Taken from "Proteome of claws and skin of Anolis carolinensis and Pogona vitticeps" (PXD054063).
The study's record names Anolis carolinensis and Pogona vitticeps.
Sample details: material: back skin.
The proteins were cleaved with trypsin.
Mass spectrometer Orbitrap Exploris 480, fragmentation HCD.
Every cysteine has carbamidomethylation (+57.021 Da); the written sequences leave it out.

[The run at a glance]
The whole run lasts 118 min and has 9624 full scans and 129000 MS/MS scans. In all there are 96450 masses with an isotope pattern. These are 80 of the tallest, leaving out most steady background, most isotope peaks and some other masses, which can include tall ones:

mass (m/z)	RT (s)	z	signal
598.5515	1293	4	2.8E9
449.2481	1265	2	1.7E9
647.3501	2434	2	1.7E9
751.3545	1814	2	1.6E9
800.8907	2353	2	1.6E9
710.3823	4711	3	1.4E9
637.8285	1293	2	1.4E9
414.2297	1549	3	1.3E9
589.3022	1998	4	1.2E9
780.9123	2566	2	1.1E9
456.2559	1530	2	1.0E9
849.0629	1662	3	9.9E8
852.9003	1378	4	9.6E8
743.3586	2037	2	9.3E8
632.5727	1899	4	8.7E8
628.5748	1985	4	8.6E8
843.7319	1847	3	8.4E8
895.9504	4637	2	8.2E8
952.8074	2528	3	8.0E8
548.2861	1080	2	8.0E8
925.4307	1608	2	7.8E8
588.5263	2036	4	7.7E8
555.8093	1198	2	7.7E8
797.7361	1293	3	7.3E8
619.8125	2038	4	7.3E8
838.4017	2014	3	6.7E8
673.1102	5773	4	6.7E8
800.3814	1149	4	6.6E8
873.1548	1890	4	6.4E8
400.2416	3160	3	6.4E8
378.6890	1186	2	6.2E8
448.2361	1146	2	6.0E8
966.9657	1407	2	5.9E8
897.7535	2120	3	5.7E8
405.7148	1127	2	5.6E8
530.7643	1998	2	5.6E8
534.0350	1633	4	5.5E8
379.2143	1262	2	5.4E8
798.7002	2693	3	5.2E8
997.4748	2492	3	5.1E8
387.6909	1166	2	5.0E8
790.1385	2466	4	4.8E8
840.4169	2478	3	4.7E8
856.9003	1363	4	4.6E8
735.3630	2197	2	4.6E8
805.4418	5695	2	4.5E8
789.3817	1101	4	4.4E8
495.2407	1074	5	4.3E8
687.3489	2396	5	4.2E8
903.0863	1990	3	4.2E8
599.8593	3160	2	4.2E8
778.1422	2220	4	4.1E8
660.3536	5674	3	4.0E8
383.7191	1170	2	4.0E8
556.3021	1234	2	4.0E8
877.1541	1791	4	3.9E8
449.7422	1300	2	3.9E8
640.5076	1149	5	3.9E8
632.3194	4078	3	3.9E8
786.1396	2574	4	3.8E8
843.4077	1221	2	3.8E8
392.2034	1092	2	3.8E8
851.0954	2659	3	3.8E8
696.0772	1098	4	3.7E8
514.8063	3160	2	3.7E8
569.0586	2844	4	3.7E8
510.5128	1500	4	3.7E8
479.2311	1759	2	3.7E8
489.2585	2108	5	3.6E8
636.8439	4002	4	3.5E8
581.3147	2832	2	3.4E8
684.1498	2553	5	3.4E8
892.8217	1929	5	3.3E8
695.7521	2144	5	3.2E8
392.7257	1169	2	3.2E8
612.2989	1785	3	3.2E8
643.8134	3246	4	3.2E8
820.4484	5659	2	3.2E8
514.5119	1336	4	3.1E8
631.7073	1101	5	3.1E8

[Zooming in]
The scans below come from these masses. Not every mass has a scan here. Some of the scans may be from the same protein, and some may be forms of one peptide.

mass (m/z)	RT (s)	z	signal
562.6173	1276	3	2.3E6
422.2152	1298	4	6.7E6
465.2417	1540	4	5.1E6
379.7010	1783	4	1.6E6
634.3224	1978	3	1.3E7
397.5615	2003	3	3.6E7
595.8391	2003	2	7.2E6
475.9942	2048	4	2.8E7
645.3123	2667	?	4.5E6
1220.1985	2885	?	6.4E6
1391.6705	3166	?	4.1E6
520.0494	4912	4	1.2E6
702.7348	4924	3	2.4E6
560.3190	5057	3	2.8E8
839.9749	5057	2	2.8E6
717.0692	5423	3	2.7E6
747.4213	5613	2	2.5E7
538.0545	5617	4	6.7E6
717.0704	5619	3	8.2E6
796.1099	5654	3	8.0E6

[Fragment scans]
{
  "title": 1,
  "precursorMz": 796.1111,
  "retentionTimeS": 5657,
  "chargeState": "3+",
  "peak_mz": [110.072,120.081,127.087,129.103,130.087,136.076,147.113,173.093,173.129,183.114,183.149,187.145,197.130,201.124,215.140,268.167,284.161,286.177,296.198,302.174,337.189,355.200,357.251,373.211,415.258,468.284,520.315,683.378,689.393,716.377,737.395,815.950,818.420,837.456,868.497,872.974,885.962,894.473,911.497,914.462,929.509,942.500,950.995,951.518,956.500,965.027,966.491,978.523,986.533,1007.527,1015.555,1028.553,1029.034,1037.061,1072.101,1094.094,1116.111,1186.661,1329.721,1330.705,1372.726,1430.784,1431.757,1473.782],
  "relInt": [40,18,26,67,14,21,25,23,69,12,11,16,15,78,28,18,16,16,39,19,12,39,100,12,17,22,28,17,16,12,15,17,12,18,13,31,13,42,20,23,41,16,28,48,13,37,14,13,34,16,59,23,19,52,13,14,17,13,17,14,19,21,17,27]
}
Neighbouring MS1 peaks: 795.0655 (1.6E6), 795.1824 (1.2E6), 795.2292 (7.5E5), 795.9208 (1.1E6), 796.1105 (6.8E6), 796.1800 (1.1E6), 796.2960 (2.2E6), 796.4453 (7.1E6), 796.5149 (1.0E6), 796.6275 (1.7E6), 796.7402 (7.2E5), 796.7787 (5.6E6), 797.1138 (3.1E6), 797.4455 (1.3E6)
Possible sequences:
1) LSITALNSLTGEFK(+43.01)GKYYPLK: 50%
2) LSITALNSLTGEFKGK(+43.01)YYPLK: 40%
The peaks do not settle the modification site.
Protein: Creatine kinase M-type (CKM, A0A6J0T6F6)
Matched peaks, taking the likeliest candidate: 120.08 -> Imm-F; 129.10 -> y1-18; 130.09 -> y1-17; 136.08 -> Imm-Y; 147.11 -> y1; 173.09 -> int. TA; 173.13 -> a2; 183.11 -> b2-18; 187.15 -> int. IT-28; 197.13 -> int. IT-18; 201.12 -> b2; 215.14 -> int. IT; 268.17 -> int. ITA-18; 284.16 -> int. SIT-18; 286.18 -> int. ITA; 296.20 -> b3-18; 302.17 -> int. SIT; 357.25 -> y3; 373.21 -> int. SITA; 415.26 -> b4; 468.28 -> b5-18; 520.32 -> y4; 683.38 -> y5; 737.40 -> y12^2+; 837.46 -> y14^2+; 868.50 -> y7; 885.96 -> y15-17^2+; 894.47 -> y15^2+; 942.50 -> y16-17^2+; 986.53 -> y17^2+; 1028.55 -> y18-17^2+; 1037.06 -> y18^2+; 1186.66 -> y9; 1329.72 -> b13-18; 1330.71 -> b13-17; 1372.73 -> y11; 1473.78 -> y12

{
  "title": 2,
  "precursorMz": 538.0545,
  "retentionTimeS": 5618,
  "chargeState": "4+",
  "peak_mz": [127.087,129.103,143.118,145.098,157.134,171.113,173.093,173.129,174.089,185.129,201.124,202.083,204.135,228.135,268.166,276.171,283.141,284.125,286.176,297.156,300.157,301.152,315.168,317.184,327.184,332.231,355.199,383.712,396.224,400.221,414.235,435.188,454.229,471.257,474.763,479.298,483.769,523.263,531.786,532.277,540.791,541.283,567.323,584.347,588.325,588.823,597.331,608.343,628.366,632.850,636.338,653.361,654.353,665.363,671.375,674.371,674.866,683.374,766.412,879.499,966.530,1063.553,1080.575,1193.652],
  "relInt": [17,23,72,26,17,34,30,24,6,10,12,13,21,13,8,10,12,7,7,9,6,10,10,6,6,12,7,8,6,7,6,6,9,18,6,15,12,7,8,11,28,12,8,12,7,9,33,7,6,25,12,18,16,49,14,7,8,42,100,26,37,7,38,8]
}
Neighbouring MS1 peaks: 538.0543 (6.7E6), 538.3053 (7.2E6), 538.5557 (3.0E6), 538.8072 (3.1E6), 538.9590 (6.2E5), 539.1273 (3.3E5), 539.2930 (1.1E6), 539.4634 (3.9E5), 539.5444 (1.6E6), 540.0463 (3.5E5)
Possible sequences:
1) AVEK(+43.01)LSITALNSLTGEFKGK: 90%
Protein: Creatine kinase M-type (CKM, A0A6J0T6F6)
Matched peaks: 129.10 -> y1-18; 143.12 -> a2; 145.10 -> int. TA-28; 157.13 -> int. AL-28; 171.11 -> b2; 173.09 -> int. TA; 173.13 -> int. LS-28; 174.09 -> int. NS-28; 185.13 -> int. AL; 201.12 -> int. LS; 202.08 -> int. NS; 204.14 -> y2; 228.14 -> int. LN; 268.17 -> int. ITA-18; 276.17 -> int. FK; 283.14 -> int. EK(+43.01)-18; 286.18 -> int. ITA; 297.16 -> int. LNS-18; 300.16 -> b3; 301.15 -> int. EK(+43.01); 315.17 -> int. LNS; 327.18 -> b6-18^2+; 332.23 -> y3; 383.71 -> y7^2+; 396.22 -> int. EK(+43.01)L-18; 400.22 -> int. VEK(+43.01); 414.24 -> int. EK(+43.01)L; 435.19 -> int. TGEF; 454.23 -> b4-17; 471.26 -> b4; 474.76 -> y9-18^2+; 479.30 -> y4; 483.77 -> y9^2+; 531.79 -> y10-18^2+; 532.28 -> y10-17^2+; 540.79 -> y10^2+; 567.32 -> b5-17; 584.35 -> b5; 588.33 -> y11-18^2+; 588.82 -> y11-17^2+; 597.33 -> y11^2+; 608.34 -> y5; 632.85 -> y12^2+; 653.36 -> b6-18; 654.35 -> b6-17; 665.36 -> y6; 671.38 -> b6; 674.37 -> y13-18^2+; 674.87 -> y13-17^2+; 683.37 -> y13^2+; 766.41 -> y7; 879.50 -> y8; 966.53 -> y9; 1063.55 -> y10-17; 1080.58 -> y10; 1193.65 -> y11

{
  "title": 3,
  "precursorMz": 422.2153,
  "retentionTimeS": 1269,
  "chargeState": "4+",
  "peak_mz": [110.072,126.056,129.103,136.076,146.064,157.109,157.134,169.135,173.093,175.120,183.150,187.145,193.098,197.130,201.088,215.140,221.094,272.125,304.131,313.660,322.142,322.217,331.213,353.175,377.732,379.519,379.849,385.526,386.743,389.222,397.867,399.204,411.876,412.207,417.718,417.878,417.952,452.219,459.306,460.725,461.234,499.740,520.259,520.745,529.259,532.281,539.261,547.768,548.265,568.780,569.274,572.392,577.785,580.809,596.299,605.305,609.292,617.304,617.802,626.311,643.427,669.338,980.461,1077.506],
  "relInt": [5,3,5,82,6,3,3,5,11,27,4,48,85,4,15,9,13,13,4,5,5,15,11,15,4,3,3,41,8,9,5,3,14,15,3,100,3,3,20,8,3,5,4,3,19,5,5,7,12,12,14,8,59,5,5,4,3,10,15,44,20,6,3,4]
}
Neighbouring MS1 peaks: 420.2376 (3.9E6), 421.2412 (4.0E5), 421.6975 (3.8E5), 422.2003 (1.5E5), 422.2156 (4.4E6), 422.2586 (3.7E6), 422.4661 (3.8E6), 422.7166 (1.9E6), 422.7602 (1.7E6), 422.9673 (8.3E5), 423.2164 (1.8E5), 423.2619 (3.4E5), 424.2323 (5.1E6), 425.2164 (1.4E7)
Possible sequences:
1) GYTLPPHCSRGERR: 99%
Protein: Creatine kinase M-type (CKM, A0A6J0T6F6)
Matched peaks: 110.07 -> Imm-H; 136.08 -> Imm-Y; 157.11 -> y1-18; 175.12 -> y1; 187.15 -> int. TL-28; 193.10 -> a2; 197.13 -> int. TL-18; 215.14 -> int. TL; 221.09 -> b2; 304.13 -> b3-18; 322.14 -> b3; 353.18 -> y8^3+; 385.53 -> y9^3+; 417.88 -> y10^3+; 452.22 -> y7-17^2+; 460.73 -> y7^2+; 520.26 -> y8-18^2+; 520.75 -> y8-17^2+; 529.26 -> y8^2+; 532.28 -> b5; 568.78 -> y9-18^2+; 569.27 -> y9-17^2+; 577.79 -> y9^2+; 617.30 -> y10-18^2+; 617.80 -> y10-17^2+; 626.31 -> y10^2+

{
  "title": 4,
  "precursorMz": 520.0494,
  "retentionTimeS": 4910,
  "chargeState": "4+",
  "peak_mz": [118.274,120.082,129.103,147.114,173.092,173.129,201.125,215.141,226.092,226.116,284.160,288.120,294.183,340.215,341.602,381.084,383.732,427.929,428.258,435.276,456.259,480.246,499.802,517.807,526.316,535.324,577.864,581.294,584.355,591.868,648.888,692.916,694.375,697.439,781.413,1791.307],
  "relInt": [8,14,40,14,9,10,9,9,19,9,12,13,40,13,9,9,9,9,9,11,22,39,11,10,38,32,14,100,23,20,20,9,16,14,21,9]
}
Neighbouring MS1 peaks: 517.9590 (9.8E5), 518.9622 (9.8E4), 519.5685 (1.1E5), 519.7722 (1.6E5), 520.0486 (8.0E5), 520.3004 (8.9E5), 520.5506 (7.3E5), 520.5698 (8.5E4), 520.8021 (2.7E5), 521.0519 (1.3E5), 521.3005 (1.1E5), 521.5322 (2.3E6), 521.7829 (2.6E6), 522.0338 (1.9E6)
Possible sequences:
1) RAVEKLSITALNSLTGEFK: 99%
Protein: Creatine kinase M-type (CKM, A0A6J0T6F6)
Matched peaks: 120.08 -> Imm-F; 129.10 -> y1-18; 147.11 -> y1; 173.09 -> int. TA; 173.13 -> int. LS-28; 201.13 -> int. LS; 215.14 -> int. IT; 288.12 -> int. TGE; 294.18 -> y2; 340.22 -> b6-18^2+; 383.73 -> b7-18^2+; 456.26 -> b4; 480.25 -> y4; 499.80 -> b9^2+; 526.32 -> b10-18^2+; 535.32 -> b10^2+; 581.29 -> y5; 584.36 -> b5; 591.87 -> b11^2+; 648.89 -> b12^2+; 694.38 -> y6; 697.44 -> b6; 781.41 -> y7

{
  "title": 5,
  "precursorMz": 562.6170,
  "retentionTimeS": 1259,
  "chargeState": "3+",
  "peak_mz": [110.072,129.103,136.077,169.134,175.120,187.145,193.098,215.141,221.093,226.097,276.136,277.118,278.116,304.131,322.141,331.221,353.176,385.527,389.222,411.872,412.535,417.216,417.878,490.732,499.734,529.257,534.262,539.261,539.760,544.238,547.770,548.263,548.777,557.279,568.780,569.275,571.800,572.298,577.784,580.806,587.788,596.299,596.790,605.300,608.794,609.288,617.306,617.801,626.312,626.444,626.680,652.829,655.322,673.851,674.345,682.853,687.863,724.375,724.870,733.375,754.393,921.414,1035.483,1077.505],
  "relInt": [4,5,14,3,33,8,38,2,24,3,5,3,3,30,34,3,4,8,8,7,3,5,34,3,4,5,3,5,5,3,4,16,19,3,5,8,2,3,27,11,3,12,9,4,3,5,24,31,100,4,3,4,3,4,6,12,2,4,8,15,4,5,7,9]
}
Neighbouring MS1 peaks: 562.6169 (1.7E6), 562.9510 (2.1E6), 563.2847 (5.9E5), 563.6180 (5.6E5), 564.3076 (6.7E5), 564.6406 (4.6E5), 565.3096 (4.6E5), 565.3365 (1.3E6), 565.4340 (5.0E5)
The same neutral mass as scan 3, in a different charge state and at about the same time. The peaks in common include scan 3's b2, b3, y1, y8^2+, y9^2+ and y10^2+.
Possible sequences:
1) GYTLPPHCSRGERR: 99%
Protein: Creatine kinase M-type (CKM, A0A6J0T6F6)
Matched peaks: 110.07 -> Imm-H; 136.08 -> Imm-Y; 175.12 -> y1; 187.15 -> int. TL-28; 193.10 -> a2; 215.14 -> int. TL; 221.09 -> b2; 304.13 -> b3-18; 322.14 -> b3; 331.22 -> y2; 417.22 -> b4-18; 529.26 -> y8^2+; 568.78 -> y9-18^2+; 569.28 -> y9-17^2+; 577.78 -> y9^2+; 617.31 -> y10-18^2+; 617.80 -> y10-17^2+; 626.31 -> y10^2+; 673.85 -> y11-18^2+; 674.35 -> y11-17^2+; 682.85 -> y11^2+; 724.38 -> y12-18^2+; 724.87 -> y12-17^2+; 733.38 -> y12^2+

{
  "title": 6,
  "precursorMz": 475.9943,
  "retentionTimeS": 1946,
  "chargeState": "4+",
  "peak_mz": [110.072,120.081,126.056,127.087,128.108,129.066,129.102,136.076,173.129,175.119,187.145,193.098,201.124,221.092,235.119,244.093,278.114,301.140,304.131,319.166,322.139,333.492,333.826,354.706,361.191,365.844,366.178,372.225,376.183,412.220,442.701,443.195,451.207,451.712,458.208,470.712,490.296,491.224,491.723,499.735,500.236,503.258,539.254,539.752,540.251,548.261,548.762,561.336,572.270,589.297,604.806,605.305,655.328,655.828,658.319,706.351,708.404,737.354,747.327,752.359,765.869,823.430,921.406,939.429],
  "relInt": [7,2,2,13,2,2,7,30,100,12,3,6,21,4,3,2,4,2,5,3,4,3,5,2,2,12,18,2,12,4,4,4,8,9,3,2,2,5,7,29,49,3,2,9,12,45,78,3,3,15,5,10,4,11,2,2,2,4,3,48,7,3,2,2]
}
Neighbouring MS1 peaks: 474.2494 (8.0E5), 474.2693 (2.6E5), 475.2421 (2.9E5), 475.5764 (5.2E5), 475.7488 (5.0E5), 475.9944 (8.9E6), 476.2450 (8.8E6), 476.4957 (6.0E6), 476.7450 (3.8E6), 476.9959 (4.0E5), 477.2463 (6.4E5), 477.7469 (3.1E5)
Possible sequences:
1) SIK(+43.01)GYTLPPHCSRGER: 85%
Protein: Creatine kinase M-type (CKM, A0A6J0T6F6)
Matched peaks: 110.07 -> Imm-H; 136.08 -> Imm-Y; 173.13 -> a2; 175.12 -> y1; 193.10 -> int. GY-28; 201.12 -> b2; 221.09 -> int. GY; 235.12 -> int. PH; 301.14 -> y7^3+; 304.13 -> int. GYT-18; 322.14 -> int. GYT; 333.49 -> y8^3+; 365.84 -> y9^3+; 372.23 -> b3; 412.22 -> b4-17; 451.21 -> y7^2+; 451.71 -> y7^2+ 13C; 491.22 -> y8-17^2+; 499.74 -> y8^2+; 539.25 -> y9-18^2+; 539.75 -> y9-17^2+; 548.26 -> y9^2+; 604.81 -> y10^2+; 605.31 -> y15^3+; 655.33 -> y11^2+; 747.33 -> y6-17

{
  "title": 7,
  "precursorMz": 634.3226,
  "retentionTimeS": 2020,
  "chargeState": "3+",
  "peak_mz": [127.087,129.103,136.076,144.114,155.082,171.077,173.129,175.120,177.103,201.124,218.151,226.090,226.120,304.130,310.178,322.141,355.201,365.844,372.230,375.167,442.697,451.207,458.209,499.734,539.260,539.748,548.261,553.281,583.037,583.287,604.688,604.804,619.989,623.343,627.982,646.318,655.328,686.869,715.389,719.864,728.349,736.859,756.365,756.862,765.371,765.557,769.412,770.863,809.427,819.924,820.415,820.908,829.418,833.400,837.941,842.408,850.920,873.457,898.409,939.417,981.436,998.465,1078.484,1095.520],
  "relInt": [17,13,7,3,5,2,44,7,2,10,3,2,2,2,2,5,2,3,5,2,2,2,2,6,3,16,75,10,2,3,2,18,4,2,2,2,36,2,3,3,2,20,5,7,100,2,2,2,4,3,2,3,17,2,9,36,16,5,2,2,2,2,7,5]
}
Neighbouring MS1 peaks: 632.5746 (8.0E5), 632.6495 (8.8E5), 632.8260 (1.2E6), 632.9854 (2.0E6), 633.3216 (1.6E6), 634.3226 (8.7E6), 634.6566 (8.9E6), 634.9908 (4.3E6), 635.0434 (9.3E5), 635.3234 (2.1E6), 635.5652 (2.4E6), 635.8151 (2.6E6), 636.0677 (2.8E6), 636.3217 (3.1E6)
The same neutral mass as scan 6, in a different charge state. Recurring here: that scan's b2, b3, y1, y7^2+, y8^2+, y9^2+, y10^2+ and y11^2+.
Possible sequences:
1) SIK(+43.01)GYTLPPHCSRGER: 90%
Protein: Creatine kinase M-type (CKM, A0A6J0T6F6)
Matched peaks: 136.08 -> Imm-Y; 173.13 -> a2; 175.12 -> y1; 201.12 -> b2; 304.13 -> int. GYT-18; 322.14 -> int. GYT; 355.20 -> b3-17; 372.23 -> b3; 442.70 -> y7-17^2+; 451.21 -> y7^2+; 499.73 -> y8^2+; 539.26 -> y9-18^2+; 539.75 -> y9-17^2+; 548.26 -> y9^2+; 604.80 -> y10^2+; 646.32 -> y11-18^2+; 655.33 -> y11^2+; 728.35 -> y12-17^2+; 736.86 -> y12^2+; 756.37 -> y13-18^2+; 756.86 -> y13-17^2+; 765.37 -> y13^2+; 842.41 -> y14-17^2+; 850.92 -> y14^2+; 981.44 -> y8-17; 998.47 -> y8; 1078.48 -> y9-17; 1095.52 -> y9

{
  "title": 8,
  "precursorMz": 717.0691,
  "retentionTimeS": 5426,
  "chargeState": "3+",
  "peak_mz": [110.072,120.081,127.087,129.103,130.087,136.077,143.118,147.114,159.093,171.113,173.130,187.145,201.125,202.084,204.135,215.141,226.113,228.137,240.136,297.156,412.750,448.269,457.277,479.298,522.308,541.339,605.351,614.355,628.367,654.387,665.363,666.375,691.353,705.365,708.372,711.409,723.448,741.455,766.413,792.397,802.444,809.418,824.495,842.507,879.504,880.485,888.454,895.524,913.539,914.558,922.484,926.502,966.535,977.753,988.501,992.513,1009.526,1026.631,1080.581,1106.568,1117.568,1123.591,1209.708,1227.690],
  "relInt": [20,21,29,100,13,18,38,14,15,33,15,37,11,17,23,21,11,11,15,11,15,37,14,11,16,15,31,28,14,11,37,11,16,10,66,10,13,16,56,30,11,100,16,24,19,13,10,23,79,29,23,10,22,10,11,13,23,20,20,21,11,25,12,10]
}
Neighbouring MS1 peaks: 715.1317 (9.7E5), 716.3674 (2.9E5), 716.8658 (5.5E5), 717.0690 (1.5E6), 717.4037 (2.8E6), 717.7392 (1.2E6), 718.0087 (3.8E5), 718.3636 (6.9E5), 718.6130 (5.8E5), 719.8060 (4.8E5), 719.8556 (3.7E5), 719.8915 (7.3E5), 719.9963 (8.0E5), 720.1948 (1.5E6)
Possible sequences:
1) AVEKLSITALNSLTGEFK(+43.01)GK: 90%
Protein: Creatine kinase M-type (CKM, A0A6J0T6F6)
Matched peaks: 120.08 -> Imm-F; 129.10 -> y1-18; 130.09 -> y1-17; 143.12 -> a2; 147.11 -> y1; 171.11 -> b2; 173.13 -> int. LS-28; 187.15 -> int. IT-28; 201.13 -> int. LS; 202.08 -> int. NS; 204.14 -> y2; 215.14 -> int. IT; 228.14 -> int. LN; 412.75 -> b8-18^2+; 448.27 -> b9-18^2+; 457.28 -> b9^2+; 522.31 -> y4; 541.34 -> b5; 605.35 -> b12-18^2+; 614.36 -> b12^2+; 628.37 -> b6; 691.35 -> y6-17; 708.37 -> y6; 711.41 -> precursor-17^3+; 723.45 -> b7-18; 741.46 -> b7; 792.40 -> y7-17; 809.42 -> y7; 824.50 -> b8-18; 842.51 -> b8; 895.52 -> b9-18; 913.54 -> b9; 992.51 -> y9-17; 1009.53 -> y9; 1026.63 -> b10; 1106.57 -> y10-17; 1123.59 -> y10; 1209.71 -> b12-18; 1227.69 -> b12

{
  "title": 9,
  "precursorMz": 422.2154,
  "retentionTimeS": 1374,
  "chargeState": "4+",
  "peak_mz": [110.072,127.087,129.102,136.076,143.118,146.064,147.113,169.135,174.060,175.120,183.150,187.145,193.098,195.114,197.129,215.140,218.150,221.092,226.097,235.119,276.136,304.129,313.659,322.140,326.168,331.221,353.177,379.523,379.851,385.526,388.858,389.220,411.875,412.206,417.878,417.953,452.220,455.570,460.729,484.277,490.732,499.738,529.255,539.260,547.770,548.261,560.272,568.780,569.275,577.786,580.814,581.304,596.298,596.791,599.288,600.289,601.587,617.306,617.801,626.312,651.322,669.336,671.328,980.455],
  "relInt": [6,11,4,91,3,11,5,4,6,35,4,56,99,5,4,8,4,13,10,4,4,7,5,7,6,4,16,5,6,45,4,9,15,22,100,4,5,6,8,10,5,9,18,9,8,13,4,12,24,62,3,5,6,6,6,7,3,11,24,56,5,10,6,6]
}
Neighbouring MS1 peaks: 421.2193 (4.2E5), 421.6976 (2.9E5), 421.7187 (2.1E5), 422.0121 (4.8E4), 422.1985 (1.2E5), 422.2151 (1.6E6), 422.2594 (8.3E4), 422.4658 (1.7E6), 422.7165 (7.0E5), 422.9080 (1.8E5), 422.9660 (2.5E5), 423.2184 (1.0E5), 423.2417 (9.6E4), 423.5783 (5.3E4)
The same precursor as scan 3, but 2 min later. Recurring here: scan 3's y1, y7^2+, y8^2+, y8^3+, y9^2+, y9^3+, y10^2+ and y10^3+.
Possible sequences:
1) GYTLPPHCSRGERR: 99%
Protein: Creatine kinase M-type (CKM, A0A6J0T6F6)
Matched peaks: 110.07 -> Imm-H; 136.08 -> Imm-Y; 175.12 -> y1; 187.15 -> int. TL-28; 193.10 -> a2; 195.11 -> int. PP; 197.13 -> int. TL-18; 215.14 -> int. TL; 221.09 -> b2; 235.12 -> int. PH; 304.13 -> b3-18; 322.14 -> b3; 331.22 -> y2; 353.18 -> y8^3+; 385.53 -> y9^3+; 417.88 -> y10^3+; 417.95 -> precursor-17^4+; 452.22 -> y7-17^2+; 455.57 -> y11^3+; 460.73 -> y7^2+; 529.26 -> y8^2+; 568.78 -> y9-18^2+; 569.28 -> y9-17^2+; 577.79 -> y9^2+; 617.31 -> y10-18^2+; 617.80 -> y10-17^2+; 626.31 -> y10^2+

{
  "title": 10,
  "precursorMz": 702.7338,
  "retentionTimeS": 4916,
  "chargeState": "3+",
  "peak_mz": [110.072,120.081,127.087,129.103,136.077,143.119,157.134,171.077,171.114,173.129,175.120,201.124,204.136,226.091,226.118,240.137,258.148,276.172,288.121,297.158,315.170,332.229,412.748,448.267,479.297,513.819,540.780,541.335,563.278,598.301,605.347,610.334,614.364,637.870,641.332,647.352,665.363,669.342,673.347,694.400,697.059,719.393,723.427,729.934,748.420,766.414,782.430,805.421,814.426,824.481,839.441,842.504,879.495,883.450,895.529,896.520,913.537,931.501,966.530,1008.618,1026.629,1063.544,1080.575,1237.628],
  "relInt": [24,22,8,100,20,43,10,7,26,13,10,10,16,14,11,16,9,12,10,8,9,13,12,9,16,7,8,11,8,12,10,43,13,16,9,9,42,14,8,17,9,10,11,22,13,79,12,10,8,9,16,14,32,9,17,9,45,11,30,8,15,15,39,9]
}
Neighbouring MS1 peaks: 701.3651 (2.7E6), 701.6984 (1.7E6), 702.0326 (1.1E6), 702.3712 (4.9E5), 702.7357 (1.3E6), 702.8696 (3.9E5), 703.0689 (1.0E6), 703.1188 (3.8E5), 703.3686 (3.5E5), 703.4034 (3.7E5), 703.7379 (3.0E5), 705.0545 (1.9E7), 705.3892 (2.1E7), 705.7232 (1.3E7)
Compared with scan 8, this peptide measures about 43.01 Da lighter. The peaks in common include scan 8's b2, b5, b8, b9, b10 and y2. Shifted by that mass: that scan's y4 to 479.30, y6 to 665.36, y7 to 766.41, y9 to 966.53, y10 to 1080.58.
Possible sequences:
1) AVEKLSITALNSLTGEFKGK: 99%
Protein: Creatine kinase M-type (CKM, A0A6J0T6F6)
Matched peaks: 120.08 -> Imm-F; 129.10 -> y1-18; 143.12 -> a2; 171.11 -> b2; 173.13 -> int. LS-28; 201.12 -> int. LS; 204.14 -> y2; 240.14 -> int. EK-18; 258.15 -> int. EK; 276.17 -> int. FK; 288.12 -> int. TGE; 297.16 -> int. LNS-18; 315.17 -> int. LNS; 332.23 -> y3; 412.75 -> b8-18^2+; 448.27 -> b9-18^2+; 479.30 -> y4; 513.82 -> b10^2+; 540.78 -> y10^2+; 541.34 -> b5; 605.35 -> b12-18^2+; 647.35 -> y6-18; 665.36 -> y6; 697.06 -> precursor-17^3+; 766.41 -> y7; 824.48 -> b8-18; 842.50 -> b8; 879.50 -> y8; 895.53 -> b9-18; 896.52 -> b9-17; 913.54 -> b9; 966.53 -> y9; 1008.62 -> b10-18; 1026.63 -> b10; 1063.54 -> y10-17; 1080.58 -> y10

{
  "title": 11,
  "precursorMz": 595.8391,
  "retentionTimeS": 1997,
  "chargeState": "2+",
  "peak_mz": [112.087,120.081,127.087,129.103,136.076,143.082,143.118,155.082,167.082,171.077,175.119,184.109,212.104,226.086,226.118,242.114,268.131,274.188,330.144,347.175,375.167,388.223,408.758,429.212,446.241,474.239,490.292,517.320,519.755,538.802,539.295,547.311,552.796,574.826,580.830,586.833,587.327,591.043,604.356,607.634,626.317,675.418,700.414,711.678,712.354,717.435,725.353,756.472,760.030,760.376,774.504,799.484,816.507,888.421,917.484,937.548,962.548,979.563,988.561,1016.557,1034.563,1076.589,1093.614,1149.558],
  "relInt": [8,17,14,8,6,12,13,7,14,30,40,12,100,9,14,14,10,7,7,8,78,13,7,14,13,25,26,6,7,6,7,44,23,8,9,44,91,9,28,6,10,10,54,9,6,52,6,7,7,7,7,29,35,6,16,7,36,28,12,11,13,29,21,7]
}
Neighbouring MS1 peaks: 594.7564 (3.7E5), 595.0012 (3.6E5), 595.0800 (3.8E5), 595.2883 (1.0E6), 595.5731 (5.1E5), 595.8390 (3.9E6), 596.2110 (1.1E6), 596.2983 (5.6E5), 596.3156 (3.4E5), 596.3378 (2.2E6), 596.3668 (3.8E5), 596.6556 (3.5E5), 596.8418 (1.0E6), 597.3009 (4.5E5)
Possible sequences:
1) PNYVLSSRVR: 99%
Protein: Creatine kinase M-type (CKM, A0A6J0T6F6)
Matched peaks: 112.09 -> Imm-R-17; 136.08 -> Imm-Y; 175.12 -> y1; 184.11 -> a2; 212.10 -> b2; 274.19 -> y2; 347.18 -> a3; 375.17 -> b3; 408.76 -> y7^2+; 446.24 -> a4; 474.24 -> b4; 490.29 -> y8^2+; 517.32 -> y4; 538.80 -> y9-17^2+; 547.31 -> y9^2+; 586.83 -> precursor-18^2+; 604.36 -> y5; 700.41 -> y6-17; 717.44 -> y6; 799.48 -> y7-17; 816.51 -> y7; 917.48 -> b8; 962.55 -> y8-17; 979.56 -> y8; 988.56 -> a9; 1016.56 -> b9; 1076.59 -> y9-17; 1093.61 -> y9

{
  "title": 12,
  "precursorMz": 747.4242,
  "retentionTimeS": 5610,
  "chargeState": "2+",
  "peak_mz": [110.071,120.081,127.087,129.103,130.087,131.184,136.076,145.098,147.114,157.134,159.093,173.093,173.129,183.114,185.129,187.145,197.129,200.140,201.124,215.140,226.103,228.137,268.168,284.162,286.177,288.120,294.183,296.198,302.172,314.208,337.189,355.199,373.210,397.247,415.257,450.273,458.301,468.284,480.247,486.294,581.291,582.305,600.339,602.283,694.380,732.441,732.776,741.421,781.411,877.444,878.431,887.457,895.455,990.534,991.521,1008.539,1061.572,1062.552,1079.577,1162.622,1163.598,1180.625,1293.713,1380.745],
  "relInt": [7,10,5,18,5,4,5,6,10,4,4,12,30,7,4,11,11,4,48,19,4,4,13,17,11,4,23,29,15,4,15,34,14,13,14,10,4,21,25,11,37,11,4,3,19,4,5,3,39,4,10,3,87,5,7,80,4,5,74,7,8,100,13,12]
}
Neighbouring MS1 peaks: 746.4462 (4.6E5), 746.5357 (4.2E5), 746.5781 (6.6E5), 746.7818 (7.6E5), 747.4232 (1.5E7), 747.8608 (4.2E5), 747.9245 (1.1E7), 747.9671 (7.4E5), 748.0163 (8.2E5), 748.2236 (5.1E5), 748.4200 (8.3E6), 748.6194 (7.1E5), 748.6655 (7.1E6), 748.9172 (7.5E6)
Relative to scan 4, this peptide measures about 583.33 Da lighter. Recurring here: that scan's y1, y2, y4, y5, y6 and y7.
Possible sequences:
1) LSITALNSLTGEFK: 90%
Protein: Creatine kinase M-type (CKM, A0A6J0T6F6)
Matched peaks: 120.08 -> Imm-F; 129.10 -> y1-18; 130.09 -> y1-17; 145.10 -> int. TA-28; 147.11 -> y1; 157.13 -> int. AL-28; 173.09 -> int. TA; 173.13 -> a2; 183.11 -> b2-18; 185.13 -> int. AL; 187.15 -> int. IT-28; 197.13 -> int. IT-18; 200.14 -> int. LN-28; 201.12 -> b2; 215.14 -> int. IT; 228.14 -> int. LN; 268.17 -> int. ITA-18; 284.16 -> int. SIT-18; 286.18 -> int. ITA; 288.12 -> int. TGE; 294.18 -> y2; 296.20 -> b3-18; 302.17 -> int. SIT; 314.21 -> b3; 373.21 -> int. SITA; 397.25 -> b4-18; 415.26 -> b4; 458.30 -> a5; 468.28 -> b5-18; 480.25 -> y4; 486.29 -> b5; 581.29 -> y5; 582.31 -> y11-17^2+; 694.38 -> y6; 781.41 -> y7; 877.44 -> y8-18; 878.43 -> y8-17; 895.46 -> y8; 990.53 -> y9-18; 991.52 -> y9-17; 1008.54 -> y9; 1061.57 -> y10-18; 1062.55 -> y10-17; 1079.58 -> y10; 1162.62 -> y11-18; 1163.60 -> y11-17; 1180.63 -> y11; 1293.71 -> y12; 1380.75 -> y13

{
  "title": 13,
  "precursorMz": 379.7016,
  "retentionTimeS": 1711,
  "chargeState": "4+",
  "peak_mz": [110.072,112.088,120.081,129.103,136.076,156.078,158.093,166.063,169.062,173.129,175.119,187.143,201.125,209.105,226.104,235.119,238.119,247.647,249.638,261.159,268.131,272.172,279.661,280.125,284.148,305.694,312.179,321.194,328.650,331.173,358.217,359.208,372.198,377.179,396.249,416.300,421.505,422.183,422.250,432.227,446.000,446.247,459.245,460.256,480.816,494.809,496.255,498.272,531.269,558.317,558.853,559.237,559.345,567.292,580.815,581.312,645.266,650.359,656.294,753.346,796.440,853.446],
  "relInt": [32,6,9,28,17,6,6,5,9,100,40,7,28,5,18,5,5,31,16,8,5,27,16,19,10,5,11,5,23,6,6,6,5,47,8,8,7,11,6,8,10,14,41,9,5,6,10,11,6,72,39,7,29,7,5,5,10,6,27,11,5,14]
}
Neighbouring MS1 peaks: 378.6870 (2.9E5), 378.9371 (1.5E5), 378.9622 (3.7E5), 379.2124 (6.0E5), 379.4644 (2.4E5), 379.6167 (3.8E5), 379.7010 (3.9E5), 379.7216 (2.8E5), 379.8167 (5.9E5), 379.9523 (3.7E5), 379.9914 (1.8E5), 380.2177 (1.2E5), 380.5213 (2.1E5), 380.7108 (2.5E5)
Possible sequences:
1) SIKGYTLPPHCSR: 99%
Protein: Creatine kinase M-type (CKM, A0A6J0T6F6)
Matched peaks: 110.07 -> Imm-H; 112.09 -> Imm-R-17; 136.08 -> Imm-Y; 158.09 -> y1-17; 173.13 -> a2; 175.12 -> y1; 201.13 -> b2; 280.13 -> y4^2+; 328.65 -> y5^2+; 377.18 -> y6^2+; 422.18 -> y3; 559.24 -> y4; 650.36 -> b6; 656.29 -> y5; 753.35 -> y6

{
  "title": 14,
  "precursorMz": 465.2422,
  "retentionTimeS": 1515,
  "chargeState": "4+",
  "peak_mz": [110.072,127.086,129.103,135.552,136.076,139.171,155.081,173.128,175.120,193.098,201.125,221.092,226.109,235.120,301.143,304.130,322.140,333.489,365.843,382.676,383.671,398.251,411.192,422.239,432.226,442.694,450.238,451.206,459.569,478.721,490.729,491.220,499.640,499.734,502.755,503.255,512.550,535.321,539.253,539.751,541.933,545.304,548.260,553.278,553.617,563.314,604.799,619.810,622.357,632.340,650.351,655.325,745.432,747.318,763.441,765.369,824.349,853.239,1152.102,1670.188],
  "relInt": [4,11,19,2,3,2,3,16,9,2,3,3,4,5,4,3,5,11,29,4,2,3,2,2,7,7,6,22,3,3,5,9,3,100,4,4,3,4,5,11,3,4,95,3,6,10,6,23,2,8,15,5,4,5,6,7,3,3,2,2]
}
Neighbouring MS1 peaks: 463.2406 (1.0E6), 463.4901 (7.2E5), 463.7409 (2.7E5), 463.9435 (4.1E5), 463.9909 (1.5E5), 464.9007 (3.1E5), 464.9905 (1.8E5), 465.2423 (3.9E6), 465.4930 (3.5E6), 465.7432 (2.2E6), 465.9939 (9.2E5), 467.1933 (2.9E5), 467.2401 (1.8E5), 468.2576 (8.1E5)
Compared with scan 7, this peptide measures about 43.01 Da lighter. Shared peaks include that scan's b2, y1, y7^2+, y8^2+, y9^2+, y10^2+, y11^2+ and y13^2+.
Possible sequences:
1) SIKGYTLPPHCSRGER: 99%
Protein: Creatine kinase M-type (CKM, A0A6J0T6F6)
Matched peaks: 110.07 -> Imm-H; 136.08 -> Imm-Y; 173.13 -> a2; 175.12 -> y1; 193.10 -> int. GY-28; 201.13 -> b2; 221.09 -> int. GY; 235.12 -> int. PH; 301.14 -> y7^3+; 304.13 -> int. GYT-18; 322.14 -> int. GYT; 333.49 -> y8^3+; 365.84 -> y9^3+; 382.68 -> y6^2+; 422.24 -> b8-17^2+; 442.69 -> y7-17^2+; 450.24 -> int. KGYT; 451.21 -> y7^2+; 490.73 -> y8-18^2+; 491.22 -> y8-17^2+; 499.73 -> y8^2+; 539.25 -> y9-18^2+; 539.75 -> y9-17^2+; 548.26 -> y9^2+; 553.28 -> y14^3+; 553.62 -> y14^3+ 13C; 604.80 -> y10^2+; 622.36 -> a6; 632.34 -> b6-18; 650.35 -> b6; 655.33 -> y11^2+; 745.43 -> b7-18; 747.32 -> y6-17; 763.44 -> b7; 765.37 -> y13^2+

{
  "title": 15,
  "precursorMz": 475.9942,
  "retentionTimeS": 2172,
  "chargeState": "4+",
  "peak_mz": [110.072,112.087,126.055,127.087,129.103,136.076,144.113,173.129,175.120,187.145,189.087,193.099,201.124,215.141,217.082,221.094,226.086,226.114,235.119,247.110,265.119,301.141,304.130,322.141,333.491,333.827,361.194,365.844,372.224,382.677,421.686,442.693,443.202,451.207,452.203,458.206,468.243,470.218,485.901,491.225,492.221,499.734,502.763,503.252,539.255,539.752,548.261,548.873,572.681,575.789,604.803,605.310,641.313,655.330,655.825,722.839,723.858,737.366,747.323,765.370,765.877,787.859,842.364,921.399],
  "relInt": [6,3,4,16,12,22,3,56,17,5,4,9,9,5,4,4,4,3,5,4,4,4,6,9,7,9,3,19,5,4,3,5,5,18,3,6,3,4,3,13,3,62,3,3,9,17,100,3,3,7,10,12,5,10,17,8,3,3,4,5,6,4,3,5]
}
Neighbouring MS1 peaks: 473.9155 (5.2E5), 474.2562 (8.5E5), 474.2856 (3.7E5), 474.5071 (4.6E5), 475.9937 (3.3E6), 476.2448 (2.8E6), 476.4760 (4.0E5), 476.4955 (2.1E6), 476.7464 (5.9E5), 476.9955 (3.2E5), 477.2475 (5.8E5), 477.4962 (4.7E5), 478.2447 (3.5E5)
Same precursor as scan 6, but 4 min later. Shared peaks include that scan's y7^3+, y8^2+, y8^3+, y9^2+, y9^3+, y10^2+, y11^2+ and y15^3+.
Possible sequences:
1) SIK(+43.01)GYTLPPHCSRGER: 80%
2) (+43.01)-SIKGYTLPPHCSRGER: 10%
The peaks do not settle the modification site.
Protein: Creatine kinase M-type (CKM, A0A6J0T6F6)
Matched peaks, taking the likeliest candidate: 110.07 -> Imm-H; 112.09 -> Imm-R-17; 136.08 -> Imm-Y; 173.13 -> a2; 175.12 -> y1; 187.15 -> int. TL-28; 193.10 -> int. GY-28; 201.12 -> b2; 215.14 -> int. TL; 221.09 -> int. GY; 235.12 -> int. PH; 247.11 -> int. YT-18; 265.12 -> int. YT; 301.14 -> y7^3+; 304.13 -> int. GYT-18; 322.14 -> int. GYT; 333.49 -> y8^3+; 333.83 -> y8^3+ 13C; 365.84 -> y9^3+; 372.22 -> b3; 382.68 -> y6^2+; 442.69 -> y7-17^2+; 451.21 -> y7^2+; 491.23 -> y8-17^2+; 499.73 -> y8^2+; 539.26 -> y9-18^2+; 539.75 -> y9-17^2+; 548.26 -> y9^2+; 604.80 -> y10^2+; 605.31 -> y15^3+; 655.33 -> y11^2+; 747.32 -> y6-17; 765.37 -> y13^2+; 765.88 -> y13^2+ 13C

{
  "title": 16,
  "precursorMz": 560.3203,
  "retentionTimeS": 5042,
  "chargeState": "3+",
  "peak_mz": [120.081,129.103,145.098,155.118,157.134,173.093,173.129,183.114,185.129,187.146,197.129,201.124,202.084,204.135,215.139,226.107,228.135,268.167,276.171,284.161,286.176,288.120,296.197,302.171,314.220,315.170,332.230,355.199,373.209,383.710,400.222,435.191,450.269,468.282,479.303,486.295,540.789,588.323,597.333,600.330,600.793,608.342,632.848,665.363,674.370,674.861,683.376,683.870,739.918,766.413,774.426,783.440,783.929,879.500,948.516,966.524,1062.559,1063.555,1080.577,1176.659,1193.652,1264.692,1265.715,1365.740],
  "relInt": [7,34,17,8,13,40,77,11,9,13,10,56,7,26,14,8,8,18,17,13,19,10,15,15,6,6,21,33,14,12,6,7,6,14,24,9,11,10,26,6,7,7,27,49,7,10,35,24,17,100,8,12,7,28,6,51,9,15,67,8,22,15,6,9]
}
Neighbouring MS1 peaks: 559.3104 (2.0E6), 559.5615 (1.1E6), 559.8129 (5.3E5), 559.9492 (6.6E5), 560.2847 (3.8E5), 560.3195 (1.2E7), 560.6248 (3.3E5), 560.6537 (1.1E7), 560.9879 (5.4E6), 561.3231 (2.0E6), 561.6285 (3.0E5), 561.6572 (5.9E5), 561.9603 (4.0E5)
Relative to scan 12, this peptide measures about 185.11 Da heavier. Shared peaks include that scan's b2 and b5. Shifted by that mass: that scan's y4 to 665.36 (y6 here), y5 to 766.41 (y7 here), y6 to 879.50 (y8 here), y7 to 966.52 (y9 here), y8 to 1080.58 (y10 here).
Possible sequences:
1) LSITALNSLTGEFKGK: 99%
Protein: Creatine kinase M-type (CKM, A0A6J0T6F6)
Matched peaks: 120.08 -> Imm-F; 129.10 -> y1-18; 145.10 -> int. TA-28; 157.13 -> int. AL-28; 173.09 -> int. TA; 173.13 -> a2; 183.11 -> b2-18; 185.13 -> int. AL; 187.15 -> int. IT-28; 197.13 -> int. IT-18; 201.12 -> b2; 202.08 -> int. NS; 204.14 -> y2; 215.14 -> int. IT; 228.14 -> int. LN; 268.17 -> int. ITA-18; 276.17 -> int. FK; 284.16 -> int. SIT-18; 286.18 -> int. ITA; 288.12 -> int. TGE; 296.20 -> b3-18; 302.17 -> int. SIT; 314.22 -> y3-18; 315.17 -> int. LNS; 332.23 -> y3; 373.21 -> int. SITA; 383.71 -> y7^2+; 400.22 -> int. TALN; 435.19 -> int. TGEF; 468.28 -> b5-18; 479.30 -> y4; 486.30 -> b5; 540.79 -> y10^2+; 588.32 -> y11-18^2+; 597.33 -> y11^2+; 608.34 -> y5; 632.85 -> y12^2+; 665.36 -> y6; 674.37 -> y13-18^2+; 674.86 -> y13-17^2+; 683.38 -> y13^2+; 739.92 -> y14^2+; 766.41 -> y7; 774.43 -> y15-18^2+; 783.44 -> y15^2+; 879.50 -> y8; 948.52 -> y9-18; 966.52 -> y9; 1062.56 -> y10-18; 1063.56 -> y10-17; 1080.58 -> y10; 1193.65 -> y11; 1264.69 -> y12; 1365.74 -> y13

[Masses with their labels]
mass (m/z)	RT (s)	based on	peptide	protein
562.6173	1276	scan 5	GYTLPPHCSRGERR	CKM
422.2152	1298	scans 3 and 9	GYTLPPHCSRGERR	CKM
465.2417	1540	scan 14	SIKGYTLPPHCSRGER	CKM
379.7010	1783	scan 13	SIKGYTLPPHCSR	CKM
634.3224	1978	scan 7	SIK(+43.01)GYTLPPHCSRGER	CKM
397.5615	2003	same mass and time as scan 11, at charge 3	PNYVLSSRVR	CKM
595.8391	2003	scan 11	PNYVLSSRVR	CKM
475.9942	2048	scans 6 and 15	SIK(+43.01)GYTLPPHCSRGER	CKM
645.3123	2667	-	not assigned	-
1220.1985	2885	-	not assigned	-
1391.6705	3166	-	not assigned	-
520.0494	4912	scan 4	RAVEKLSITALNSLTGEFK	CKM
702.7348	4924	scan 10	AVEKLSITALNSLTGEFKGK	CKM
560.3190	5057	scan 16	LSITALNSLTGEFKGK	CKM
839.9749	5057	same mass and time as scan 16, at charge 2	LSITALNSLTGEFKGK	CKM
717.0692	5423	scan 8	AVEKLSITALNSLTGEFK(+43.01)GK	CKM
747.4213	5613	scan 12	LSITALNSLTGEFK	CKM
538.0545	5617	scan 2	AVEK(+43.01)LSITALNSLTGEFKGK	CKM
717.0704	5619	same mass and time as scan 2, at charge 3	AVEK(+43.01)LSITALNSLTGEFKGK	CKM
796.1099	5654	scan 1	LSITALNSLTGEFK(+43.01)GKYYPLK (site uncertain)	CKM

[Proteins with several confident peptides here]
- Scans 1, 2, 3, 4, 5, 6, 7, 8, 9, 10, 11, 12, 13, 14, 15 and 16: 9 peptides of Creatine kinase M-type (CKM, A0A6J0T6F6). These scans cover residues 123-132 and 136-177 of its 381 residues.